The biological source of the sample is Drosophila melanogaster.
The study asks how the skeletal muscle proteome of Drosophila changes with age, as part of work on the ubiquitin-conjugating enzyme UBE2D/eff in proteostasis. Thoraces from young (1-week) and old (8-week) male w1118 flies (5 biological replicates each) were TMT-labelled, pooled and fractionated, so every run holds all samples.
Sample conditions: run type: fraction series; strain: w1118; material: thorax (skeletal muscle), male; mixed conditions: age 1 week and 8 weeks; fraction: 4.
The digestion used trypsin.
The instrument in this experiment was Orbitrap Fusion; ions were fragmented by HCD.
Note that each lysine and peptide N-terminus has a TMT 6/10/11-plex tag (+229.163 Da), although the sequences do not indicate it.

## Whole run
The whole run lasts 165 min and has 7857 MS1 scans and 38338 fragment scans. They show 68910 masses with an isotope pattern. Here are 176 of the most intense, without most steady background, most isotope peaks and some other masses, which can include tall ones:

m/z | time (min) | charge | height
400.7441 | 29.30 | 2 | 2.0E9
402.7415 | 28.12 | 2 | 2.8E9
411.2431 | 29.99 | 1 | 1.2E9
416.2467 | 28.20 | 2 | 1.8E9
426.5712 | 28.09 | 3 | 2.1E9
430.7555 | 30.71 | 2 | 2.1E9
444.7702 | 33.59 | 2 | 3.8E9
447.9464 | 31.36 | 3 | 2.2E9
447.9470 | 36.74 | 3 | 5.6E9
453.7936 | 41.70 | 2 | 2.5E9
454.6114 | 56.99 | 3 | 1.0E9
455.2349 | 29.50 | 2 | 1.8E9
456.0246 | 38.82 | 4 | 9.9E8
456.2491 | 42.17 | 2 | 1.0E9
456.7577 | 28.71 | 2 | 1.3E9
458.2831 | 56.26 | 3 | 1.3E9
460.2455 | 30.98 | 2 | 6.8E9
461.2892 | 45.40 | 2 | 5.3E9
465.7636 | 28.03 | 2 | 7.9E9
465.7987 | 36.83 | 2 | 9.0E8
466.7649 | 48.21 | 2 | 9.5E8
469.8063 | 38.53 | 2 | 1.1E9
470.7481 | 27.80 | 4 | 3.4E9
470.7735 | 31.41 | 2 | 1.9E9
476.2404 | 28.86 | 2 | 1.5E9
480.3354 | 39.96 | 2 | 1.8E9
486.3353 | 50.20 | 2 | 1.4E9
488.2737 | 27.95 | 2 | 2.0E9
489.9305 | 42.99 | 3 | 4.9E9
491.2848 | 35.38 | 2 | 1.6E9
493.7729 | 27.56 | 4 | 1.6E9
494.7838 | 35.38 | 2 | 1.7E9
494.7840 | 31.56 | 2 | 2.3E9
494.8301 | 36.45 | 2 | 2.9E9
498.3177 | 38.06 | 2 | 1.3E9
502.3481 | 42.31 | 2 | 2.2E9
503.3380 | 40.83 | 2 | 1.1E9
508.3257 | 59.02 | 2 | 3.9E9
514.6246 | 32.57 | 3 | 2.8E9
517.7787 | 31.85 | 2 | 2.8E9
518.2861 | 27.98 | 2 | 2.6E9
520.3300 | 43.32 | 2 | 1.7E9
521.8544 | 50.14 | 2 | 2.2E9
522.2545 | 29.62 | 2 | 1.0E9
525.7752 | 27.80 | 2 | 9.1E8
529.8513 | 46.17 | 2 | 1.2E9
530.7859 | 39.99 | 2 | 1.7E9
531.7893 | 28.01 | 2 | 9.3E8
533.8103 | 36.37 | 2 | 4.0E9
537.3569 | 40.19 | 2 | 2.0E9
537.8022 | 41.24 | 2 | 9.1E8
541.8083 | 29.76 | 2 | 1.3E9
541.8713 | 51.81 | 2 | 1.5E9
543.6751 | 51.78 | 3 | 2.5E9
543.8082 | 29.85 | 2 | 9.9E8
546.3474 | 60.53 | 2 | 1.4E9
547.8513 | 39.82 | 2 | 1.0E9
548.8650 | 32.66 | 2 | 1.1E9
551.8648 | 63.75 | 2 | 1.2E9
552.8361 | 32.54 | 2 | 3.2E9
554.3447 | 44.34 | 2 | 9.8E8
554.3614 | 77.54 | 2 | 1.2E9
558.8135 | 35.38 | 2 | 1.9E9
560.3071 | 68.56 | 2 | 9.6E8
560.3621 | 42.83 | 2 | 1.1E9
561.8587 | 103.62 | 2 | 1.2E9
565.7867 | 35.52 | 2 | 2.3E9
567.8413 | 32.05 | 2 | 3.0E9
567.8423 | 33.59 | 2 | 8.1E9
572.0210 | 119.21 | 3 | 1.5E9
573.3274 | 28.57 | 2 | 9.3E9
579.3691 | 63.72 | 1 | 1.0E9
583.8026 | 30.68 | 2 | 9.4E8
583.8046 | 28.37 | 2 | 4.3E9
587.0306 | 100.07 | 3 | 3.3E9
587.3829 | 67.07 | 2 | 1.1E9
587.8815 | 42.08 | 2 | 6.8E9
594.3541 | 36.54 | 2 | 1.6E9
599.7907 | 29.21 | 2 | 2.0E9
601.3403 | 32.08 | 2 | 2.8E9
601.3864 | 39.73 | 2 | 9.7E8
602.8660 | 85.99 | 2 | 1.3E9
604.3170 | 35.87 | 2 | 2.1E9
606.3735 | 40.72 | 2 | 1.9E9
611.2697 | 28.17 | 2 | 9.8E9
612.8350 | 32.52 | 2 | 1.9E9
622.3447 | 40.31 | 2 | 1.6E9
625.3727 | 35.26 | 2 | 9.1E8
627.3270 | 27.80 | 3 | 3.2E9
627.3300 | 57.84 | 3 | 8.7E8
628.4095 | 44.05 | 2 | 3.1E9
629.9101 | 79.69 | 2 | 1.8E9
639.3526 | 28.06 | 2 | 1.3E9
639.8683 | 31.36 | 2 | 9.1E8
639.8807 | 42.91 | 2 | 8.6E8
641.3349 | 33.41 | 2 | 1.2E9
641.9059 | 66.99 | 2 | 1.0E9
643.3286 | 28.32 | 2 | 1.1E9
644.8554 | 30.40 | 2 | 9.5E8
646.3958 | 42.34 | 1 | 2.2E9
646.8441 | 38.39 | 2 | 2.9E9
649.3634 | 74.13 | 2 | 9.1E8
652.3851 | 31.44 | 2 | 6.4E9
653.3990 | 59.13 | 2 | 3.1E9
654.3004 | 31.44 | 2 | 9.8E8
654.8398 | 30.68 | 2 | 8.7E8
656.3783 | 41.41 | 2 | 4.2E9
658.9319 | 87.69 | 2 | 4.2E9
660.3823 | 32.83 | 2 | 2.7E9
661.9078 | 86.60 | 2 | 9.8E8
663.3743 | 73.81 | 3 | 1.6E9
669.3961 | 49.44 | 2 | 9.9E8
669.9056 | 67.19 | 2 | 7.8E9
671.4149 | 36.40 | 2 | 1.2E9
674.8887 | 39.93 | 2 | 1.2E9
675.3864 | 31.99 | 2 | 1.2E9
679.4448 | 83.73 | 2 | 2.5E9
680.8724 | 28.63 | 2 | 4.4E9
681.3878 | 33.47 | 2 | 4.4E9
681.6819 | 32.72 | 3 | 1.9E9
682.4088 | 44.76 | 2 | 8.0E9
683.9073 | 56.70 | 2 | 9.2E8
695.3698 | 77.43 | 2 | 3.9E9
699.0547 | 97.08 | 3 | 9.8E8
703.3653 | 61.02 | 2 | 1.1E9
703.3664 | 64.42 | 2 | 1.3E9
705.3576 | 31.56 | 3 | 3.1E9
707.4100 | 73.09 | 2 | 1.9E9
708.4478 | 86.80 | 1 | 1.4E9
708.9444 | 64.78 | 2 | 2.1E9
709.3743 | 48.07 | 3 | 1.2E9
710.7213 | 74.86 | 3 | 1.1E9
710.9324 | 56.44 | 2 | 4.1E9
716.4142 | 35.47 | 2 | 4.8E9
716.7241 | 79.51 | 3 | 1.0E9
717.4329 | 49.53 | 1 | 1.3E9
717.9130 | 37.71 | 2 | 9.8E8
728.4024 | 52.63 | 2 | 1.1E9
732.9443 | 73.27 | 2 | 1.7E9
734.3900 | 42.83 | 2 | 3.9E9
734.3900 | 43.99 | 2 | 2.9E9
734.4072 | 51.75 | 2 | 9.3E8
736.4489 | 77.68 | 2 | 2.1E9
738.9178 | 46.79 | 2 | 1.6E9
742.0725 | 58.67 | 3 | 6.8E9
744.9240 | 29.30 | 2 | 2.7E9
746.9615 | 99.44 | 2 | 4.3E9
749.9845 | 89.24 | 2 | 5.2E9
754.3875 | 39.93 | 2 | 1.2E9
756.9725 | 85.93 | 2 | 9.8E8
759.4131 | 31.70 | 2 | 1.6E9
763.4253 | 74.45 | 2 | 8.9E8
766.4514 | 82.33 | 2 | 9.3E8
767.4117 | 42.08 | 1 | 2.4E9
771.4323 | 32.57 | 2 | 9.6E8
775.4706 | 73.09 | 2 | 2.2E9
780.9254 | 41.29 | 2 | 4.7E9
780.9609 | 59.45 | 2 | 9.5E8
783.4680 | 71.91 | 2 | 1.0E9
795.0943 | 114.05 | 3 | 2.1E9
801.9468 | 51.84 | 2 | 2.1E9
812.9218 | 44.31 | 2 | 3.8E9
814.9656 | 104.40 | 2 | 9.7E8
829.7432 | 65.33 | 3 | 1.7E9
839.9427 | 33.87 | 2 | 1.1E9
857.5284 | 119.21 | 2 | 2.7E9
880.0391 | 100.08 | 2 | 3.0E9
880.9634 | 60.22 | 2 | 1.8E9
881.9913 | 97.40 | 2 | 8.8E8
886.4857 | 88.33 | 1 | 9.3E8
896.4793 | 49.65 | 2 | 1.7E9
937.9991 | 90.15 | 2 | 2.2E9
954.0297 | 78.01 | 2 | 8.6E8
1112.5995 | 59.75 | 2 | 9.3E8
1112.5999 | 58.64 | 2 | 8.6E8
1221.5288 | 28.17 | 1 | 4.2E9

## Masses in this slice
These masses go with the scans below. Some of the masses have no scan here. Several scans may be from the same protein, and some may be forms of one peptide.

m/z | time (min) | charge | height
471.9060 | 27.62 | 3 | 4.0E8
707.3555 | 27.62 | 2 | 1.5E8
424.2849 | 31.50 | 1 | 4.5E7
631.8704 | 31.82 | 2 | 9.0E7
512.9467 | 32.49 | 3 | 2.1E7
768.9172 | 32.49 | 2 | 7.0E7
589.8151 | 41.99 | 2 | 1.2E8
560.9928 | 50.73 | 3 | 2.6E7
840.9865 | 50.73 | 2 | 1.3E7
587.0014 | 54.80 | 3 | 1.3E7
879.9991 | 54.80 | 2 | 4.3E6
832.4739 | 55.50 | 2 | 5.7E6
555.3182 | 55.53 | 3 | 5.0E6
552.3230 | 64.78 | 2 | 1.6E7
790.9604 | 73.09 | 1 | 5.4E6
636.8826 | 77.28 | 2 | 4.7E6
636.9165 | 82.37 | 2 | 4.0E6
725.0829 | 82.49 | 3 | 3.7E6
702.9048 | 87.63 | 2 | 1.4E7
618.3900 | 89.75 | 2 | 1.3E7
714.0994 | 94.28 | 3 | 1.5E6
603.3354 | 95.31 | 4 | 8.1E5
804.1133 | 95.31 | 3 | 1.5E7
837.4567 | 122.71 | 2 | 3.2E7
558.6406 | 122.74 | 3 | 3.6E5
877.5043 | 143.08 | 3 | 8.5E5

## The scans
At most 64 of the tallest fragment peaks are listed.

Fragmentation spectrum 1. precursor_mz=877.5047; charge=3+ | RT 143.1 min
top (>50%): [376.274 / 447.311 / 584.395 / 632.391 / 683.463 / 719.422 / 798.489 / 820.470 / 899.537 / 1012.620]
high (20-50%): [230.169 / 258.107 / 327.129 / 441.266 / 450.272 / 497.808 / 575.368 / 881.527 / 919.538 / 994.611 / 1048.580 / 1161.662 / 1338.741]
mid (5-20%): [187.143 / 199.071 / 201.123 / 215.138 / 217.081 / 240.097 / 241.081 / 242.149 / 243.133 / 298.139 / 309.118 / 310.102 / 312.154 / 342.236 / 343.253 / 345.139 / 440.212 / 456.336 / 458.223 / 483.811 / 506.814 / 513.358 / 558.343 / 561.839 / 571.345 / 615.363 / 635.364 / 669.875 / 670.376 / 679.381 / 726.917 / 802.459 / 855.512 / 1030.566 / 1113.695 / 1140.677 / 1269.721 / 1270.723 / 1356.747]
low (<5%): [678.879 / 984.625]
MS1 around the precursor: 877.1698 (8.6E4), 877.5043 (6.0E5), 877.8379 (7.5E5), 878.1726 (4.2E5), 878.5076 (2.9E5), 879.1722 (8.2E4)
ID: ILGAVDTLQESLIEVTSGQAK
ID confidence: almost certain, 99%
Labelled peaks: 187.143 is int(TL-CO), 199.071 is int(DT-H2O), 201.123 is int(SL), 215.138 is int(TL), 217.081 is int(DT), 230.169 is cleaved tag, 240.097 is int(QE-H2O), 242.149 is int(LQ), 243.133 is int(IE), 258.107 is int(QE), 327.129 is int(QES-H2O), 343.253 is b1, 345.139 is int(QES), 376.274 is y1, 447.311 is y2, 456.336 is b2, 458.223 is int(DTLQ), 513.358 is b3, 558.343 is y3-NH3, 575.368 is y3, 584.395 is b4, 615.363 is y4-NH3, 632.391 is y4, 683.463 is b5, 719.422 is y5, 798.489 is b6, 802.459 is y6-H2O, 820.470 is y6, 881.527 is b7-H2O, 899.537 is b7, 919.538 is y7, 984.625 is a8, 994.611 is b8-H2O, 1012.620 is b8, 1030.566 is y8-H2O, 1048.580 is y8, 1140.677 is b9, 1161.662 is y9, 1269.721 is b10, 1270.723 is b10 isotope, 1338.741 is b11-H2O, 1356.747 is b11

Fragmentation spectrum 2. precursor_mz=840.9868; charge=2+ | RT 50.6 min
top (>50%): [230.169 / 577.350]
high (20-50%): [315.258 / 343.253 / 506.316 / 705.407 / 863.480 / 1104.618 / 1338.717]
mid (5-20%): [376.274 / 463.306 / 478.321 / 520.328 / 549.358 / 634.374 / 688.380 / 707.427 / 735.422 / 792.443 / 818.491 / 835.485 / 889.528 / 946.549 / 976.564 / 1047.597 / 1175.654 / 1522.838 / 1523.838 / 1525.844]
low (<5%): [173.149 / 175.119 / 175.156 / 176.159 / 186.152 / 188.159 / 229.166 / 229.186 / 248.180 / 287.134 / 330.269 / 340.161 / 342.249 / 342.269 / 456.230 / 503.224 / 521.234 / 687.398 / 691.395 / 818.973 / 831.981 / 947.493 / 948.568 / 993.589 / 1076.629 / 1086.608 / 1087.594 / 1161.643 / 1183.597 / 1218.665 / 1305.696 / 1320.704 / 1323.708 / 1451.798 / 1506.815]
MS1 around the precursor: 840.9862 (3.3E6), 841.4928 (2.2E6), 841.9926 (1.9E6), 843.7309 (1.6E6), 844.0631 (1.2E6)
ID: IYAGTGAIQGGSK
ID confidence: almost certain, 99%
Labelled peaks: 230.169 is cleaved tag, 287.134 is int(AGTG), 315.258 is a1, 343.253 is b1, 376.274 is y1, 463.306 is y2, 478.321 is a2, 506.316 is b2, 520.328 is y3, 549.358 is a3, 577.350 is b3, 634.374 is b4, 687.398 is y5-H2O, 688.380 is y5-NH3, 705.407 is y5, 707.427 is a5, 735.422 is b5, 792.443 is b6, 818.491 is y6, 831.981 is precursor-H2O++, 835.485 is a7, 863.480 is b7, 889.528 is y7, 946.549 is y8, 948.568 is a8, 976.564 is b8, 1047.597 is y9, 1076.629 is a9, 1086.608 is b9-H2O, 1087.594 is b9-NH3, 1104.618 is b9, 1161.643 is b10, 1175.654 is y11, 1218.665 is b11, 1305.696 is b12, 1320.704 is y12-H2O, 1338.717 is y12

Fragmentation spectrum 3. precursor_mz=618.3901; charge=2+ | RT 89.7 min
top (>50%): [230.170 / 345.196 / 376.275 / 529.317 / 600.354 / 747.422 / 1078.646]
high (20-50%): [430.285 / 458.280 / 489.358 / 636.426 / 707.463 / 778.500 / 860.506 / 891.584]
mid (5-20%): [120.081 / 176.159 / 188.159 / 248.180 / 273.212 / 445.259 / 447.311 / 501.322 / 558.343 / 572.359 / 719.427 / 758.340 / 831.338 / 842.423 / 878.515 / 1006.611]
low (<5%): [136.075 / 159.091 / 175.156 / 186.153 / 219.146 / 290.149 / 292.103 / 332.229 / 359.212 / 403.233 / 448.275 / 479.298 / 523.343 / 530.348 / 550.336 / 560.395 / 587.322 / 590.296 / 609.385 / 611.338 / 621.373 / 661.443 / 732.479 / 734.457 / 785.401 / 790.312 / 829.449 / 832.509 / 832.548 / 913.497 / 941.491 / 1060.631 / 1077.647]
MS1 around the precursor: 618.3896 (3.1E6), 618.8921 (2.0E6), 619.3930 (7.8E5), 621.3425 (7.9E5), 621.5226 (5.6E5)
ID: DIAAFIK
ID confidence: almost certain, 99%
Labelled peaks: 120.081 is imm F, 230.170 is cleaved tag, 290.149 is int(AAF), 345.196 is b1, 376.275 is y1, 403.233 is int(IAAF), 430.285 is a2, 458.280 is b2, 489.358 is y2, 501.322 is a3, 529.317 is b3, 572.359 is a4, 600.354 is b4, 609.385 is precursor-H2O++, 636.426 is y3, 707.463 is y4, 719.427 is a5, 747.422 is b5, 778.500 is y5, 832.509 is a6, 860.506 is b6, 891.584 is y6

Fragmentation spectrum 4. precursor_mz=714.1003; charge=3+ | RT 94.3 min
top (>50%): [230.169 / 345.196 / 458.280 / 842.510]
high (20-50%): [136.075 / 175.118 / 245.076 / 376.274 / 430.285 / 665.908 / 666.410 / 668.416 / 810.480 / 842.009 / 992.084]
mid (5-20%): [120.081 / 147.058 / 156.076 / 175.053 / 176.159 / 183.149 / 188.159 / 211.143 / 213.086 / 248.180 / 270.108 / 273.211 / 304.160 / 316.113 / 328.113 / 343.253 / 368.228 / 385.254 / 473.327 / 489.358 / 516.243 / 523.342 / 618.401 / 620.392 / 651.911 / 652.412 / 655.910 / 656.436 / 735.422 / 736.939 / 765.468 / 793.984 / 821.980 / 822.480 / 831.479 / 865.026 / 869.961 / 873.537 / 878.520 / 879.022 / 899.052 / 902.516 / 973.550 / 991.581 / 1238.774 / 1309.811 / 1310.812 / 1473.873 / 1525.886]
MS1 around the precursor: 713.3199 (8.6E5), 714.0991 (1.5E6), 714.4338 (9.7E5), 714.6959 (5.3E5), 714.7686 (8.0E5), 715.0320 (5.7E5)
ID: DIPLYAAKPTNLPLR
ID confidence: almost certain, 99%
Labelled peaks: 136.075 is imm Y, 175.118 is y1, 230.169 is cleaved tag, 345.196 is b1, 368.228 is y3-NH3, 385.254 is y3, 430.285 is a2, 458.280 is b2, 665.908 is b8++, 666.410 is b8++ isotope, 668.416 is b4, 736.939 is y11++, 810.480 is y7, 821.980 is b11++, 822.480 is b11++ isotope, 831.479 is b5, 842.009 is y13++, 873.537 is int(PLYAAK), 878.520 is b12++, 879.022 is b12++ isotope, 902.516 is b6, 973.550 is b7, 1238.774 is y9, 1309.811 is y10, 1310.812 is y10 isotope

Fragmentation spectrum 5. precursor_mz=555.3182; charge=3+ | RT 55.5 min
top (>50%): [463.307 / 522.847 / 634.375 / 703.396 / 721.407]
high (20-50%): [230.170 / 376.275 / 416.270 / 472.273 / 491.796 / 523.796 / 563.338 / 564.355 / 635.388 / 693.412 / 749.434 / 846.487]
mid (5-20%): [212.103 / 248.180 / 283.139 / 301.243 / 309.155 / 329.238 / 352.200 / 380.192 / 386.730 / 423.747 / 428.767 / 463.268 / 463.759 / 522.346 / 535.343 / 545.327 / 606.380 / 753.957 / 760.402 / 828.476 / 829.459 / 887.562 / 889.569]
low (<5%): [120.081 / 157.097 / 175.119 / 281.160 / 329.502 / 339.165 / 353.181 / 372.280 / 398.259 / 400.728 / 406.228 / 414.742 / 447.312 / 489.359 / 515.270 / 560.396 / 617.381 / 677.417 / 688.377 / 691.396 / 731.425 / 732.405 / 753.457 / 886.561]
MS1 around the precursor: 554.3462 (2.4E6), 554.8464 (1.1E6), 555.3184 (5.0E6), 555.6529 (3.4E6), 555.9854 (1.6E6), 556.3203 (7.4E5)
ID: VSFASPPNATSK
ID confidence: almost certain, 99%
Labelled peaks: 120.081 is imm F, 212.103 is int(PN), 230.170 is cleaved tag, 283.139 is int(PNA), 301.243 is a1, 309.155 is int(PPN), 329.238 is b1, 353.181 is int(ASPP), 376.275 is y1, 380.192 is int(PPNA), 398.259 is b2-H2O, 414.742 is y6-H2O++, 416.270 is b2, 423.747 is y6++, 463.268 is y7-H2O++, 463.307 is y2, 463.759 is y7-NH3++, 472.273 is y7++, 535.343 is a3, 545.327 is b3-H2O, 563.338 is b3, 564.355 is y3, 606.380 is a4, 617.381 is y4-H2O, 634.375 is b4, 635.388 is y4, 693.412 is a5, 703.396 is b5-H2O, 721.407 is b5, 731.425 is y5-H2O, 732.405 is y5-NH3, 749.434 is y5, 828.476 is y6-H2O, 829.459 is y6-NH3, 846.487 is y6

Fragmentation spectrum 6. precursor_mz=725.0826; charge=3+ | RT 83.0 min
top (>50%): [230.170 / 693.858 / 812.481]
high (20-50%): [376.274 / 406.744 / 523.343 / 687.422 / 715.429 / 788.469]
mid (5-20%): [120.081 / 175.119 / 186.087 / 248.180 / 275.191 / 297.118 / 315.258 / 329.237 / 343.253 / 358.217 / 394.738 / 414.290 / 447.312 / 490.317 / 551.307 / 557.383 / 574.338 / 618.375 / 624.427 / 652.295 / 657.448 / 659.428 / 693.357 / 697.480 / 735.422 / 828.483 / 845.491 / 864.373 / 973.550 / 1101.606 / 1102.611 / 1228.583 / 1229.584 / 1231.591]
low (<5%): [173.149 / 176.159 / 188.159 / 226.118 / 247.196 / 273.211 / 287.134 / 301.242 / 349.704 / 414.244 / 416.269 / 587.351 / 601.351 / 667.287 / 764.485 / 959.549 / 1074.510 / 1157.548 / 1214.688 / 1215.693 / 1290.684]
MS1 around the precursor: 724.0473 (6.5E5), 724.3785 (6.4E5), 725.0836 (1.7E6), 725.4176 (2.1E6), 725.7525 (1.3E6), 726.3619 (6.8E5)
ID: VSTGLTGQQLFPPQNK
ID confidence: almost certain, 99%
Labelled peaks: 120.081 is imm F, 230.170 is cleaved tag, 287.134 is int(TGQ), 301.242 is a1, 329.237 is b1, 349.704 is y4-NH3++, 358.217 is y4++, 376.274 is y1, 406.744 is y5++, 416.269 is b2, 490.317 is y2, 574.338 is b4, 601.351 is y3-NH3, 618.375 is y3, 659.428 is a5, 687.422 is b5, 715.429 is y4, 788.469 is b6, 812.481 is y5, 845.491 is b7, 959.549 is y6, 973.550 is b8, 1101.606 is b9, 1102.611 is b9 isotope, 1214.688 is b10, 1215.693 is b10 isotope

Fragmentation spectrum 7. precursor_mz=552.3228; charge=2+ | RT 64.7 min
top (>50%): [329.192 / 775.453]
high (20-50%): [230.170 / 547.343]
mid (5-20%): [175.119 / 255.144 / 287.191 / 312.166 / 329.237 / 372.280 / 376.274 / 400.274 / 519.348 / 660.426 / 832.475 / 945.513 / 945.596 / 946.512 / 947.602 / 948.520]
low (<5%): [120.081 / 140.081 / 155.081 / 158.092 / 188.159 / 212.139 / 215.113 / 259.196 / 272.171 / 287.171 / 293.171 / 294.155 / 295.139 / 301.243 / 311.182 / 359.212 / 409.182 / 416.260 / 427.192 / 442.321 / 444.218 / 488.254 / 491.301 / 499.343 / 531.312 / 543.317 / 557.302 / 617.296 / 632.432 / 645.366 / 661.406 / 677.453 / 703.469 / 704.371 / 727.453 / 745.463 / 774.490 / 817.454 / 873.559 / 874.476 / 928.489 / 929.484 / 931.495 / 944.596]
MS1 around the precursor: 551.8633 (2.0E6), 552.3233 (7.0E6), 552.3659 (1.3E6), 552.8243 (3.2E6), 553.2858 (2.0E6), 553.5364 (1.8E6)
ID: GLFLDGPR
ID confidence: almost certain, 99%
Labelled peaks: 120.081 is imm F, 155.081 is int(GP), 158.092 is y1-NH3, 175.119 is y1, 230.170 is cleaved tag, 255.144 is y2-NH3, 259.196 is a1, 272.171 is y2, 287.191 is b1, 311.182 is y3-H2O, 312.166 is y3-NH3, 329.192 is y3, 372.280 is a2, 400.274 is b2, 427.192 is y4-NH3, 444.218 is y4, 519.348 is a3, 543.317 is precursor-H2O++, 547.343 is b3, 557.302 is y5, 632.432 is a4, 660.426 is b4, 704.371 is y6, 775.453 is b5, 817.454 is y7, 832.475 is b6

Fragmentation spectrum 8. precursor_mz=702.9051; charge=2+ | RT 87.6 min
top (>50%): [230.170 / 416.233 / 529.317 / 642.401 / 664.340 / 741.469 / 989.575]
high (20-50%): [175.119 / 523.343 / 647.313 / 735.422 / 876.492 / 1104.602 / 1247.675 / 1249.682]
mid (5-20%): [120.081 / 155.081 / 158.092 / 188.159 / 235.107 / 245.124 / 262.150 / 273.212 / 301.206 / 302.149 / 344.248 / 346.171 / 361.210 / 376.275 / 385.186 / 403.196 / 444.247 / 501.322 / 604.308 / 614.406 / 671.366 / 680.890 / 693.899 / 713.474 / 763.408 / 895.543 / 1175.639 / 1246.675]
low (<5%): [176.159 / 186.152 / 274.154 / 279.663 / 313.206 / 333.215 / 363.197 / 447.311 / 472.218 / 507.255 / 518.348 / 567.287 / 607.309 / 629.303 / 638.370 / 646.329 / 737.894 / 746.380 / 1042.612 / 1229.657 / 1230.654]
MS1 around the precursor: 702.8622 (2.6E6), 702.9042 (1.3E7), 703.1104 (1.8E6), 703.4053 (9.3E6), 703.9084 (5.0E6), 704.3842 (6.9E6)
ID: ADILVPGFTSR
ID confidence: almost certain, 99%
Labelled peaks: 120.081 is imm F, 155.081 is int(PG), 158.092 is y1-NH3, 175.119 is y1, 230.170 is cleaved tag, 245.124 is y2-NH3, 262.150 is y2, 273.212 is a1, 301.206 is b1, 302.149 is int(PGF), 346.171 is y3-NH3, 363.197 is y3, 403.196 is int(PGFT), 416.233 is b2, 501.322 is a3, 529.317 is b3, 567.287 is y5, 614.406 is a4, 642.401 is b4, 646.329 is y6-H2O, 647.313 is y6-NH3, 664.340 is y6, 693.899 is precursor-H2O++, 713.474 is a5, 741.469 is b5, 746.380 is y7-NH3, 763.408 is y7, 876.492 is y8, 895.543 is b7, 989.575 is y9, 1042.612 is b8, 1104.602 is y10

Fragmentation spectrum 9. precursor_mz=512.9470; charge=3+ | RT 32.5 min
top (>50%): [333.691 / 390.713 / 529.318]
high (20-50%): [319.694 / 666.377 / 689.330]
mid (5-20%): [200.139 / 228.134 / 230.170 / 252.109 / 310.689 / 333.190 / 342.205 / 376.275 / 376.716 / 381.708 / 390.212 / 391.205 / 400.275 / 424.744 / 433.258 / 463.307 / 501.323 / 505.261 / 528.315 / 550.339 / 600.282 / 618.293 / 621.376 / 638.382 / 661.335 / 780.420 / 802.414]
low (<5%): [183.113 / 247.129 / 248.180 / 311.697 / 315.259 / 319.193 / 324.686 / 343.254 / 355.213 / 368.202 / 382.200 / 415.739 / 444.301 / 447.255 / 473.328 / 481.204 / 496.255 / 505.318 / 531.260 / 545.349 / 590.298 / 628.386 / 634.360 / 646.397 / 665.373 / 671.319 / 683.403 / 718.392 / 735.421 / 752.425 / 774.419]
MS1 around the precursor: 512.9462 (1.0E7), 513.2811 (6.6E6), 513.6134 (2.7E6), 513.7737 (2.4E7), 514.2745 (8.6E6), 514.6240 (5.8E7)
ID: DGESALNASSK
ID confidence: almost certain, 99%
Labelled peaks: 230.170 is cleaved tag, 376.275 is y1, 463.307 is y2, 531.260 is b3, 550.339 is y3, 590.298 is a4, 600.282 is b4-H2O, 618.293 is b4, 621.376 is y4, 661.335 is a5, 671.319 is b5-H2O, 689.330 is b5, 718.392 is y5-NH3, 735.421 is y5, 774.419 is a6, 802.414 is b6

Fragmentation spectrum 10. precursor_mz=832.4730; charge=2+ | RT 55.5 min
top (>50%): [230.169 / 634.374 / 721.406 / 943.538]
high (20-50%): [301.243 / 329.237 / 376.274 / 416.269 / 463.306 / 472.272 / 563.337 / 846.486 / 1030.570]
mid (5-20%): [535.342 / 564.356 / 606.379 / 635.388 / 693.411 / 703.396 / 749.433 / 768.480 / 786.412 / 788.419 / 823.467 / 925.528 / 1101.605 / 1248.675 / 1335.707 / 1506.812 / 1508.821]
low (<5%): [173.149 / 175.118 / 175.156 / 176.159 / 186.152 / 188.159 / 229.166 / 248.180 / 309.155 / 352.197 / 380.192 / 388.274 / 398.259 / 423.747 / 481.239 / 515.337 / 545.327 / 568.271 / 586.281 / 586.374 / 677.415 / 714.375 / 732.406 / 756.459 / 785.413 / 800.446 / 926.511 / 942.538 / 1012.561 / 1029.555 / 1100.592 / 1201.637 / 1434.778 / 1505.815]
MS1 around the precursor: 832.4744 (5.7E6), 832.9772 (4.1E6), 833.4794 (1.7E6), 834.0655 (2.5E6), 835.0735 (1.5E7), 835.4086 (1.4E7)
The same neutral mass as scan 5, at another charge and at about the same time. Shared peaks include that scan's y1, y2, y3, y4, y5, y6, y6++ and y7++.
ID: VSFASPPNATSK
ID confidence: almost certain, 99%
Labelled peaks: 230.169 is cleaved tag, 301.243 is a1, 309.155 is int(PPN), 329.237 is b1, 376.274 is y1, 380.192 is int(PPNA), 388.274 is a2, 398.259 is b2-H2O, 416.269 is b2, 423.747 is y6++, 463.306 is y2, 472.272 is y7++, 481.239 is int(PPNAT), 535.342 is a3, 545.327 is b3-H2O, 563.337 is b3, 564.356 is y3, 568.271 is int(PPNATS), 606.379 is a4, 634.374 is b4, 635.388 is y4, 693.411 is a5, 703.396 is b5-H2O, 721.406 is b5, 732.406 is y5-NH3, 749.433 is y5, 800.446 is b6-H2O, 823.467 is precursor-H2O++, 846.486 is y6, 925.528 is y7-H2O, 926.511 is y7-NH3, 943.538 is y7, 1012.561 is y8-H2O, 1029.555 is b8, 1030.570 is y8, 1100.592 is b9, 1101.605 is y9, 1201.637 is b10, 1248.675 is y10, 1335.707 is y11

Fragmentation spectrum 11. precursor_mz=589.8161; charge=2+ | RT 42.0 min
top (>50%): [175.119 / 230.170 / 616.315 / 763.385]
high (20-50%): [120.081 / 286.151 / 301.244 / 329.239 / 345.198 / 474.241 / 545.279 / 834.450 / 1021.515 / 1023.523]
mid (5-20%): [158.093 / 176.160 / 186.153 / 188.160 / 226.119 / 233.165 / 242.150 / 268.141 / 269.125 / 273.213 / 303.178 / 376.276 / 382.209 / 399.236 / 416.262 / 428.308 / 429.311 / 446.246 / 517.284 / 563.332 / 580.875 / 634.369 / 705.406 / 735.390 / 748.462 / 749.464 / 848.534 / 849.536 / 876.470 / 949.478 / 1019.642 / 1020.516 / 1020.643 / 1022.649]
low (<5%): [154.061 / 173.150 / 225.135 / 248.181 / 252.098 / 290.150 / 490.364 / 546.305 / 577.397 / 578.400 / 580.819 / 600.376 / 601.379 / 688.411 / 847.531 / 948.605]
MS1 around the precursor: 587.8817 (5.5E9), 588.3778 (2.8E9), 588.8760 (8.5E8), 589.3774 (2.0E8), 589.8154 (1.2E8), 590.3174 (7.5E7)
ID: DEAAFLQR
ID confidence: highly likely, 90%
Labelled peaks: 120.081 is imm F, 158.093 is y1-NH3, 175.119 is y1, 230.170 is cleaved tag, 242.150 is int(LQ), 286.151 is y2-NH3, 290.150 is int(AAF), 303.178 is y2, 345.198 is b1, 399.236 is y3-NH3, 416.262 is y3, 446.246 is a2, 474.241 is b2, 517.284 is a3, 545.279 is b3, 546.305 is y4-NH3, 563.332 is y4, 580.819 is precursor-H2O++, 616.315 is b4, 634.369 is y5, 705.406 is y6, 735.390 is a5, 763.385 is b5, 834.450 is y7, 876.470 is b6

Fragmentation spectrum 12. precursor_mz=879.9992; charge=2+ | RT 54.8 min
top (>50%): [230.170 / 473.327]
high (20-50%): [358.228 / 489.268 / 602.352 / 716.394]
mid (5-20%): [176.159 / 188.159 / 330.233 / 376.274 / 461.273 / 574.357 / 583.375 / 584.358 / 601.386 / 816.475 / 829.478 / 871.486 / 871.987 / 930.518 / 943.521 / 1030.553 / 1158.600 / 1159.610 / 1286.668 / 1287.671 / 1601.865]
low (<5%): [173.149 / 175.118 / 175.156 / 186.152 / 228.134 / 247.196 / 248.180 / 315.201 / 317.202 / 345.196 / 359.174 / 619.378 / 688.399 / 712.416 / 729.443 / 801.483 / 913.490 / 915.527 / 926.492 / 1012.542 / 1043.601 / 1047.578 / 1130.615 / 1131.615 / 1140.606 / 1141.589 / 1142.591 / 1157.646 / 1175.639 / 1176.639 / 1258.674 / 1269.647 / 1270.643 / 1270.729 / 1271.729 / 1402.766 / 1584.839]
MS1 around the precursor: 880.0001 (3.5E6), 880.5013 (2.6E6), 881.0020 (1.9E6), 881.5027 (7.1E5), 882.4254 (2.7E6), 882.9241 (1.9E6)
ID: QMLNLNSQQPK
ID confidence: almost certain, 99%
Labelled peaks: 228.134 is int(LN), 230.170 is cleaved tag, 330.233 is a1, 358.228 is b1, 359.174 is int(MLN), 376.274 is y1, 461.273 is a2, 473.327 is y2, 489.268 is b2, 574.357 is a3, 583.375 is y3-H2O, 584.358 is y3-NH3, 601.386 is y3, 602.352 is b3, 688.399 is a4, 712.416 is y4-NH3, 716.394 is b4, 729.443 is y4, 801.483 is a5, 816.475 is y5, 829.478 is b5, 871.486 is precursor-NH3++, 871.987 is precursor-NH3++ isotope, 913.490 is y6-NH3, 915.527 is a6, 926.492 is b6-NH3, 930.518 is y6, 943.521 is b6, 1012.542 is b7-H2O, 1030.553 is b7, 1043.601 is y7, 1130.615 is a8, 1131.615 is a8 isotope, 1140.606 is b8-H2O, 1141.589 is b8-NH3, 1142.591 is b8-NH3 isotope, 1157.646 is y8, 1158.600 is b8, 1159.610 is b8 isotope, 1258.674 is a9, 1269.647 is b9-NH3, 1270.643 is b9-NH3 isotope, 1270.729 is y9, 1286.668 is b9, 1287.671 is b9 isotope

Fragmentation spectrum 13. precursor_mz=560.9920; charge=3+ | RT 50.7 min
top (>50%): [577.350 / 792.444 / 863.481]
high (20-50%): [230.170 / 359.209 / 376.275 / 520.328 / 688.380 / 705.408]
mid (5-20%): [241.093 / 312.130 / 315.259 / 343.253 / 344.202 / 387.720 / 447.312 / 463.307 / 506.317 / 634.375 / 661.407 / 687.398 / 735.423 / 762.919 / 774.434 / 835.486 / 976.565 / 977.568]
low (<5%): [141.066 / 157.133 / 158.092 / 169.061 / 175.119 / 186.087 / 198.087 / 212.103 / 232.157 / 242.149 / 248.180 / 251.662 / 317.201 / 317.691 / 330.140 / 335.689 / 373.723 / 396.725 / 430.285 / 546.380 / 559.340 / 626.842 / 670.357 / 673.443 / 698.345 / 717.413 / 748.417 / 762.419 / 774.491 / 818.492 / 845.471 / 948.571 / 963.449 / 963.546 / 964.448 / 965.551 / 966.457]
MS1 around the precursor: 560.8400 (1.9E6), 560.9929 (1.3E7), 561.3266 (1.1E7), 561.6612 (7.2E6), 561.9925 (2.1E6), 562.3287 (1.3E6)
The same neutral mass as scan 2, at another charge and at about the same time. Recurring here: scan 2's b6, b7, b8, y1, y2, y3, y5 and y6.
ID: IYAGTGAIQGGSK
ID confidence: almost certain, 99%
Labelled peaks: 158.092 is int(QG-CO), 186.087 is int(QG), 230.170 is cleaved tag, 232.157 is y2++, 242.149 is int(IQ), 251.662 is y3-H2O++, 315.259 is a1, 330.140 is int(QGGS), 343.253 is b1, 344.202 is y5-H2O++, 376.275 is y1, 463.307 is y2, 506.317 is b2, 520.328 is y3, 559.340 is b3-H2O, 577.350 is b3, 634.375 is b4, 687.398 is y5-H2O, 688.380 is y5-NH3, 705.408 is y5, 717.413 is b5-H2O, 735.423 is b5, 774.434 is b6-H2O, 792.444 is b6, 818.492 is y6, 835.486 is a7, 845.471 is b7-H2O, 863.481 is b7, 948.571 is a8, 976.565 is b8, 977.568 is b8 isotope

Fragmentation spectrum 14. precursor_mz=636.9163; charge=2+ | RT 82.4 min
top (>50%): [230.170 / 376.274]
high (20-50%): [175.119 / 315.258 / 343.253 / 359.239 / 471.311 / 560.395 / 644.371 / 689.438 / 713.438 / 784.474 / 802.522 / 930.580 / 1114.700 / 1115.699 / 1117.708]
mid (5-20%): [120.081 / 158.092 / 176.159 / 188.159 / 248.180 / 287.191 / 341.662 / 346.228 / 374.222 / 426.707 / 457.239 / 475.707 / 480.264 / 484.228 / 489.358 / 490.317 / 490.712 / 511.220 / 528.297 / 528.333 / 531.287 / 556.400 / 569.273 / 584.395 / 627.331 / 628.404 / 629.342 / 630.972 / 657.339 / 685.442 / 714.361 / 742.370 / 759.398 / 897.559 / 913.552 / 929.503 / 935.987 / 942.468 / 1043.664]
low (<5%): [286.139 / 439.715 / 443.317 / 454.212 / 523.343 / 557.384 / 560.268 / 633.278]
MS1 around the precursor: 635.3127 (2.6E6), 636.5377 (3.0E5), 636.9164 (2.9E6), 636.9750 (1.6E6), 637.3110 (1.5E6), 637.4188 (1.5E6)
ID: IQLEALK
ID confidence: about even, 50%
Competing matches: LQLEALK (less likely, 35%); LQLEAIK (less likely, 10%)
The I/L forms fit the peaks equally well.
Labelled peaks for the leading candidate: 230.170 is cleaved tag, 315.258 is a1, 343.253 is b1, 376.274 is y1, 443.317 is a2, 471.311 is b2, 489.358 is y2, 556.400 is a3, 560.395 is y3, 584.395 is b3, 628.404 is precursor-NH3++, 685.442 is a4, 689.438 is y4, 713.438 is b4, 784.474 is b5, 802.522 is y5, 897.559 is b6, 913.552 is y6-NH3, 930.580 is y6

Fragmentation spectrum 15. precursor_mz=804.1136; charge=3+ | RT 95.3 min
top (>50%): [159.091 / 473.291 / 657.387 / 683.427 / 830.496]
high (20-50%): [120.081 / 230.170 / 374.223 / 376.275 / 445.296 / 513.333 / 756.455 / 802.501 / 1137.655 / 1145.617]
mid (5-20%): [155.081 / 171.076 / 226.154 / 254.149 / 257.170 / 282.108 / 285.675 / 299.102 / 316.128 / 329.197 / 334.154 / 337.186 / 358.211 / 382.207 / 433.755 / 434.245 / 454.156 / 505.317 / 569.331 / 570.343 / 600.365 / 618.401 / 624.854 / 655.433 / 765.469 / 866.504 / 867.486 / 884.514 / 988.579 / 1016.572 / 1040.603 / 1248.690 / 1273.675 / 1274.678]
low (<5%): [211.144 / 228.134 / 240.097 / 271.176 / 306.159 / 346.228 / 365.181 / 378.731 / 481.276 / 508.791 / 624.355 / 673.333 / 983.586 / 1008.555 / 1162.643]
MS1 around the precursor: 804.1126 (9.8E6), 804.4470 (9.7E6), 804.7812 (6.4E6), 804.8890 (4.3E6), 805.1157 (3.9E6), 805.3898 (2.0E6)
ID: GSVPLFWEQPGVQVGSHK
ID confidence: almost certain, 99%
Labelled peaks: 120.081 is imm F, 155.081 is int(PG), 159.091 is imm W, 211.144 is int(PL), 228.134 is int(VQ), 230.170 is cleaved tag, 254.149 is int(PGV), 257.170 is y2++, 306.159 is int(FW-CO), 316.128 is int(WE), 329.197 is y4++, 334.154 is int(FW), 346.228 is a2, 358.211 is int(PLF), 374.223 is b2, 376.275 is y1, 378.731 is y5++, 382.207 is int(QPGV), 433.755 is y6-H2O++, 434.245 is y6-NH3++, 445.296 is a3, 473.291 is b3, 481.276 is int(PGVQV), 513.333 is y2, 569.331 is y9++, 570.343 is b4, 600.365 is y3, 624.355 is y10-H2O++, 624.854 is y10-NH3++, 655.433 is a5, 657.387 is y4, 673.333 is int(PLFWE), 683.427 is b5, 756.455 is y5, 802.501 is a6, 830.496 is b6, 866.504 is y6-H2O, 867.486 is y6-NH3, 884.514 is y6, 983.586 is y7, 988.579 is a7, 1016.572 is b7, 1040.603 is y8, 1137.655 is y9, 1145.617 is b8, 1248.690 is y10-NH3, 1273.675 is b9, 1274.678 is b9 isotope

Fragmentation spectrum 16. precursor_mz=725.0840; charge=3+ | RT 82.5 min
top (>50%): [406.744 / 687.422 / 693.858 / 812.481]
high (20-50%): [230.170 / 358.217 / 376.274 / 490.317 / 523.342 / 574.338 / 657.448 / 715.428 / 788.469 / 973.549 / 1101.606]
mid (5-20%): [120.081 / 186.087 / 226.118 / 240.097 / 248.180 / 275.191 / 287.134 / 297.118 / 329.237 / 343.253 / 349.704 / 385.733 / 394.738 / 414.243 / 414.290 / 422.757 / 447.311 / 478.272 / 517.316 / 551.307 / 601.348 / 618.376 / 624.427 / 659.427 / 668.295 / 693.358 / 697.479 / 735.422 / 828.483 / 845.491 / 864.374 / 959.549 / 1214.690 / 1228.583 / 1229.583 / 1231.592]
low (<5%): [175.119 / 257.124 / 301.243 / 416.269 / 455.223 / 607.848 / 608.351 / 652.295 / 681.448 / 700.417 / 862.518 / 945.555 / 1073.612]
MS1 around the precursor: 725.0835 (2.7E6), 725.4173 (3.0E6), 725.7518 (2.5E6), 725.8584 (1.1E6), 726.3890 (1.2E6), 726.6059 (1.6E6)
Same precursor as scan 6. Shared peaks include that scan's y1, y2, y3, y4, y4++, y5, y5++ and y6.
ID: VSTGLTGQQLFPPQNK
ID confidence: almost certain, 99%
Labelled peaks: 120.081 is imm F, 186.087 is int(GQ), 226.118 is int(PQ), 230.170 is cleaved tag, 257.124 is int(QQ), 287.134 is int(TGQ), 301.243 is a1, 329.237 is b1, 349.704 is y4-NH3++, 358.217 is y4++, 376.274 is y1, 406.744 is y5++, 416.269 is b2, 490.317 is y2, 517.316 is b3, 574.338 is b4, 601.348 is y3-NH3, 618.376 is y3, 659.427 is a5, 687.422 is b5, 715.428 is y4, 788.469 is b6, 812.481 is y5, 845.491 is b7, 945.555 is a8, 959.549 is y6, 973.549 is b8, 1073.612 is a9, 1101.606 is b9, 1214.690 is b10

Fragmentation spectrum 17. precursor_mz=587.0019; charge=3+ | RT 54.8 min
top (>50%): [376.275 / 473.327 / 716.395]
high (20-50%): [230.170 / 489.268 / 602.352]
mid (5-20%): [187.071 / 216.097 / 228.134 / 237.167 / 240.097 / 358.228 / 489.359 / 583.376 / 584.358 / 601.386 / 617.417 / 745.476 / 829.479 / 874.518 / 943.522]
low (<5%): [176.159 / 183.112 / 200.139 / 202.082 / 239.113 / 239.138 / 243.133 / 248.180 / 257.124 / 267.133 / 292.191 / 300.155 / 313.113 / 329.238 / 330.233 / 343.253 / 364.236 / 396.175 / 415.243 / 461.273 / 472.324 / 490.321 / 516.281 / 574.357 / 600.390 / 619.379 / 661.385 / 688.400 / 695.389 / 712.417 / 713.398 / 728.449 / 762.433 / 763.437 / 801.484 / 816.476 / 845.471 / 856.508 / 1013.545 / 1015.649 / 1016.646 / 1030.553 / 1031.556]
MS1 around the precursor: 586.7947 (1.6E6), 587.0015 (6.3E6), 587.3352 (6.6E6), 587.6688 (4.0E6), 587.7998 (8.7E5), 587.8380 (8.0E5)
Same neutral mass as scan 12, at another charge and at about the same time. The peaks in common include scan 12's b4, b5, b6, b7, y1, y2, y3 and y5.
ID: QMLNLNSQQPK
ID confidence: almost certain, 99%
Labelled peaks: 200.139 is int(LN-CO), 202.082 is int(NS), 216.097 is int(SQ), 228.134 is int(LN), 230.170 is cleaved tag, 237.167 is y2++, 257.124 is int(QQ), 330.233 is a1, 358.228 is b1, 376.275 is y1, 461.273 is a2, 473.327 is y2, 489.268 is b2, 574.357 is a3, 583.376 is y3-H2O, 584.358 is y3-NH3, 601.386 is y3, 602.352 is b3, 688.400 is a4, 712.417 is y4-NH3, 716.395 is b4, 801.484 is a5, 816.476 is y5, 829.479 is b5, 943.522 is b6, 1030.553 is b7, 1031.556 is b7 isotope

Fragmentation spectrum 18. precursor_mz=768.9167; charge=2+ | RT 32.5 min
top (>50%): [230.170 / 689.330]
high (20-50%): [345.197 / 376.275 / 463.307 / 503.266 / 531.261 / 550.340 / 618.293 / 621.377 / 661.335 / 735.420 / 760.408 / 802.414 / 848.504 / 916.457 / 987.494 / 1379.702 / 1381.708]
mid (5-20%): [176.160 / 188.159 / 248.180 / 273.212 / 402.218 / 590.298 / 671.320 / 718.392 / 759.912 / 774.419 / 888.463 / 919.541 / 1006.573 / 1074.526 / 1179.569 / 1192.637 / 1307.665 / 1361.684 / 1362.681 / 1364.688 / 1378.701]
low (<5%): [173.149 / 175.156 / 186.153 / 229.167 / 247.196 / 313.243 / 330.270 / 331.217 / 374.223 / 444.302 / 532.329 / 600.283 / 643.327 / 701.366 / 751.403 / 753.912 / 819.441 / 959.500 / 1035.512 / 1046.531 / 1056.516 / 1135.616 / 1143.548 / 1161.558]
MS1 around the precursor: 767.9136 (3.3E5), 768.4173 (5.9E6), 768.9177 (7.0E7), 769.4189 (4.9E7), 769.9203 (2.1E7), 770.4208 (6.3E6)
The same neutral mass as scan 9, at another charge and at about the same time. Recurring here: scan 9's b4, b5, b6, y1, y2, y3, y4 and y5.
ID: DGESALNASSK
ID confidence: almost certain, 99%
Labelled peaks: 230.170 is cleaved tag, 345.197 is b1, 374.223 is a2, 376.275 is y1, 402.218 is b2, 463.307 is y2, 503.266 is a3, 531.261 is b3, 532.329 is y3-H2O, 550.340 is y3, 590.298 is a4, 600.283 is b4-H2O, 618.293 is b4, 621.377 is y4, 661.335 is a5, 671.320 is b5-H2O, 689.330 is b5, 718.392 is y5-NH3, 735.420 is y5, 759.912 is precursor-H2O++, 760.408 is precursor-NH3++, 774.419 is a6, 802.414 is b6, 848.504 is y6, 888.463 is a7, 916.457 is b7, 919.541 is y7, 959.500 is a8, 987.494 is b8, 1006.573 is y8, 1046.531 is a9, 1056.516 is b9-H2O, 1074.526 is b9, 1135.616 is y9, 1143.548 is b10-H2O, 1161.558 is b10, 1192.637 is y10

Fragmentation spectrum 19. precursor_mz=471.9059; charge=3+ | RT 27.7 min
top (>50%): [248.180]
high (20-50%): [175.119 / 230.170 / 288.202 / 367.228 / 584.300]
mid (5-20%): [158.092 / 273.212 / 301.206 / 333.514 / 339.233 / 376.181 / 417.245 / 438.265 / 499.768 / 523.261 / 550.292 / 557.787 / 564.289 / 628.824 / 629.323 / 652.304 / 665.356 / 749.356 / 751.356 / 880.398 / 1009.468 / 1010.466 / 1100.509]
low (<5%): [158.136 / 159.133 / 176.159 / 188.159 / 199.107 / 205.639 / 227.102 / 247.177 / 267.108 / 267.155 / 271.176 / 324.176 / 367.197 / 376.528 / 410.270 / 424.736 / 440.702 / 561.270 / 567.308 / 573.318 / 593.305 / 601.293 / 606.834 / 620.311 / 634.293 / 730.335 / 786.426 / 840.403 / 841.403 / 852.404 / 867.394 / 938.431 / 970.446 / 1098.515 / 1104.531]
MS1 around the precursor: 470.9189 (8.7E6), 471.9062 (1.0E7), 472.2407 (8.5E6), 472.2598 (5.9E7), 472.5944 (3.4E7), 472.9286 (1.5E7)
ID: HPSNPEGYAGR
ID confidence: almost certain, 99%
Labelled peaks: 158.092 is y1-NH3, 175.119 is y1, 230.170 is cleaved tag, 267.155 is b3-H2O++, 324.176 is b4-H2O++, 339.233 is a1, 367.228 is b1, 523.261 is y5, 634.293 is y6-H2O, 652.304 is y6, 665.356 is b4, 749.356 is y7

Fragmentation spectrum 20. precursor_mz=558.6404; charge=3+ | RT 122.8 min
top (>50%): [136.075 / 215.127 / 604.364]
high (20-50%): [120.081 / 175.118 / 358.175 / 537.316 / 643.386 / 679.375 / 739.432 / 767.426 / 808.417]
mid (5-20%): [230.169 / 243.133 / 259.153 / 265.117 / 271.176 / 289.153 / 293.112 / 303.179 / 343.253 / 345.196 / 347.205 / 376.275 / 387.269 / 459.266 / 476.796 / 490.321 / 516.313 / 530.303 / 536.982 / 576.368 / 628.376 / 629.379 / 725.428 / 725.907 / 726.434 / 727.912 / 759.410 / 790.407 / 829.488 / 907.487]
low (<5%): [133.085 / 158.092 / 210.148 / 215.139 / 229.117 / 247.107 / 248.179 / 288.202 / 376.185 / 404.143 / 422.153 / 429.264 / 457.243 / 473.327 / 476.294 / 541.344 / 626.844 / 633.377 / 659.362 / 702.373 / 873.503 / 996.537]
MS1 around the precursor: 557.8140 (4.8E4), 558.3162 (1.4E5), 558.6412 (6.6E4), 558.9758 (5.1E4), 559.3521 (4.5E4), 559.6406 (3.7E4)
ID: LFNYVEYEVLR
ID confidence: almost certain, 99%
Labelled peaks: 120.081 is imm F, 136.075 is imm Y, 158.092 is y1-NH3, 175.118 is y1, 229.117 is int(VE), 230.169 is cleaved tag, 265.117 is int(EY-CO), 271.176 is y2-NH3, 288.202 is y2, 293.112 is int(EY), 343.253 is b1, 387.269 is y3, 404.143 is int(EYE-H2O), 422.153 is int(EYE), 490.321 is b2, 516.313 is y4, 576.368 is a3, 604.364 is b3, 679.375 is y5, 739.432 is a4, 767.426 is b4, 790.407 is y6-H2O, 808.417 is y6, 907.487 is y7

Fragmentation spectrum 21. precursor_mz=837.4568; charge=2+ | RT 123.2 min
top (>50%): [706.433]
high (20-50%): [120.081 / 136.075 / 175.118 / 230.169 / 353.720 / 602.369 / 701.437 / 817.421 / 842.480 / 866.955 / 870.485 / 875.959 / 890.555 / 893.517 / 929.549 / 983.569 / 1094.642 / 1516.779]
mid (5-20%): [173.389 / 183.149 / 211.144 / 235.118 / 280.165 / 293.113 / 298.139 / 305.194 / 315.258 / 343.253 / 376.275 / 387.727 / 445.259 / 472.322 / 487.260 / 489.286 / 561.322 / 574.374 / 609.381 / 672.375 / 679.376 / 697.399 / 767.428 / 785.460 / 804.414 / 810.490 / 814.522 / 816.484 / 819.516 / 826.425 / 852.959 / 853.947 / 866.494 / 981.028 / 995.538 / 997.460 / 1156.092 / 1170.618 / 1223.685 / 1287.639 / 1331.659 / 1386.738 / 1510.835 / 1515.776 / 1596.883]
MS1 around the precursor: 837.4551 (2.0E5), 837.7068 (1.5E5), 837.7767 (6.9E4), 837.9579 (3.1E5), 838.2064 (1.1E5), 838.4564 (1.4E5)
The same neutral mass as scan 20, in a different charge state and at about the same time. Recurring here: scan 20's b1, b4, y1 and y5.
ID: LFNYVEYEVLR
ID confidence: almost certain, 99%
Labelled peaks: 120.081 is imm F, 136.075 is imm Y, 175.118 is y1, 230.169 is cleaved tag, 315.258 is a1, 343.253 is b1, 679.376 is y5, 767.428 is b4, 866.494 is b5, 995.538 is b6, 1287.639 is b8, 1331.659 is y10

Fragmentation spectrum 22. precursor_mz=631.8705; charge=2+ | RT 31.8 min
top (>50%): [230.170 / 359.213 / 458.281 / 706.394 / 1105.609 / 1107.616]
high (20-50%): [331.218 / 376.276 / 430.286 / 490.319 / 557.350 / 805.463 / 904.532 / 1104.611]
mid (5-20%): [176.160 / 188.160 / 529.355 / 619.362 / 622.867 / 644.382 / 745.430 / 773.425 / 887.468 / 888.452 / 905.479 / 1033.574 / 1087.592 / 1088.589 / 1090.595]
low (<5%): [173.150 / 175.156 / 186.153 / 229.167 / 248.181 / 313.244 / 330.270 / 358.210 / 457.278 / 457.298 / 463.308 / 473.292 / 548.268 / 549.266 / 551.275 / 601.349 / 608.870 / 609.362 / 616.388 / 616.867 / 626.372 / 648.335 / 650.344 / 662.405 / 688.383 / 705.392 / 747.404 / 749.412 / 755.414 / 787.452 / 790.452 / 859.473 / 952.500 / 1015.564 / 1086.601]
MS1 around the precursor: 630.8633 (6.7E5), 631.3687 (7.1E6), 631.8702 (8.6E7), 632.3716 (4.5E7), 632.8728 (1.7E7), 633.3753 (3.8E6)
ID: EVVSENK
ID confidence: almost certain, 99%
Labelled peaks: 230.170 is cleaved tag, 331.218 is a1, 359.213 is b1, 376.276 is y1, 430.286 is a2, 458.281 is b2, 473.292 is y2-NH3, 490.319 is y2, 529.355 is a3, 557.350 is b3, 601.349 is y3-H2O, 616.388 is a4, 619.362 is y3, 622.867 is precursor-H2O++, 626.372 is b4-H2O, 644.382 is b4, 688.383 is y4-H2O, 706.394 is y4, 745.430 is a5, 755.414 is b5-H2O, 773.425 is b5, 787.452 is y5-H2O, 805.463 is y5, 859.473 is a6, 887.468 is b6, 904.532 is y6

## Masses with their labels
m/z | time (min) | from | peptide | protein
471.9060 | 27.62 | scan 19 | HPSNPEGYAGR | AGBE-RA
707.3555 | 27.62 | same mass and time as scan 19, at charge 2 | HPSNPEGYAGR | AGBE-RA
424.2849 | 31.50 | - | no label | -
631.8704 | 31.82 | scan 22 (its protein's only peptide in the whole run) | EVVSENK | kuk-RB (rests on one peptide)
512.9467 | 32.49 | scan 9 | DGESALNASSK | Synj
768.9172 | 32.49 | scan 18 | DGESALNASSK | Synj
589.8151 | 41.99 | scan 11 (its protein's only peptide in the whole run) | DEAAFLQR | Drp1 (rests on one peptide)
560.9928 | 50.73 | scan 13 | IYAGTGAIQGGSK | Synj
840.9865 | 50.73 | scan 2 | IYAGTGAIQGGSK | Synj
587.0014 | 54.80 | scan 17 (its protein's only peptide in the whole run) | QMLNLNSQQPK | Slh (rests on one peptide)
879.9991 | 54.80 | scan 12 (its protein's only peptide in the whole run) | QMLNLNSQQPK | Slh (rests on one peptide)
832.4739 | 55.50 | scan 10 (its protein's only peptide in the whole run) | VSFASPPNATSK | Sec16 (rests on one peptide)
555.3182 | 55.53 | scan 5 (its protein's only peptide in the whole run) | VSFASPPNATSK | Sec16 (rests on one peptide)
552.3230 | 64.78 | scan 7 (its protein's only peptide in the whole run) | GLFLDGPR | Nt5a (rests on one peptide)
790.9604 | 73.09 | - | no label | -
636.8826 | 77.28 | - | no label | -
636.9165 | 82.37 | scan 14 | IQLEALK (I or L uncertain) | Synj
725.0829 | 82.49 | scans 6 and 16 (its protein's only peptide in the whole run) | VSTGLTGQQLFPPQNK | AGO1 (rests on one peptide)
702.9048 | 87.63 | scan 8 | ADILVPGFTSR | stnB
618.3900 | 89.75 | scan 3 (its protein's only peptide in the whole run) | DIAAFIK | Cdlc2 (rests on one peptide)
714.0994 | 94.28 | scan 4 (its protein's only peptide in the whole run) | DIPLYAAKPTNLPLR | Cytidine deaminase (Q9VLR3) (rests on one peptide)
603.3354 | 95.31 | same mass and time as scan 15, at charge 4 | GSVPLFWEQPGVQVGSHK | Synj
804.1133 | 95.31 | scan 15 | GSVPLFWEQPGVQVGSHK | Synj
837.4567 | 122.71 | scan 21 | LFNYVEYEVLR | AGBE-RA
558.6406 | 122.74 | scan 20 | LFNYVEYEVLR | AGBE-RA
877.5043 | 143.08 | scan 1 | ILGAVDTLQESLIEVTSGQAK | stnB

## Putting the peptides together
- Scans 1 and 8: 2 peptides of Protein stoned-B (stnB, Q24212). These scans cover residues 1043-1053 and 1104-1124 of its 1262 residues.
- Scans 2, 9, 13, 14, 15 and 18: 4 peptides of phosphoinositide 5-phosphatase (Synj, Q5U0V7). These scans cover residues 260-277, 417-423, 452-464 and 944-954 of its 1218 residues.
- Scans 19, 20 and 21: 2 peptides of 1,4-alpha-glucan branching enzyme (AGBE-RA, U3NIM6). These scans cover residues 350-360 and 693-703 of its 724 residues.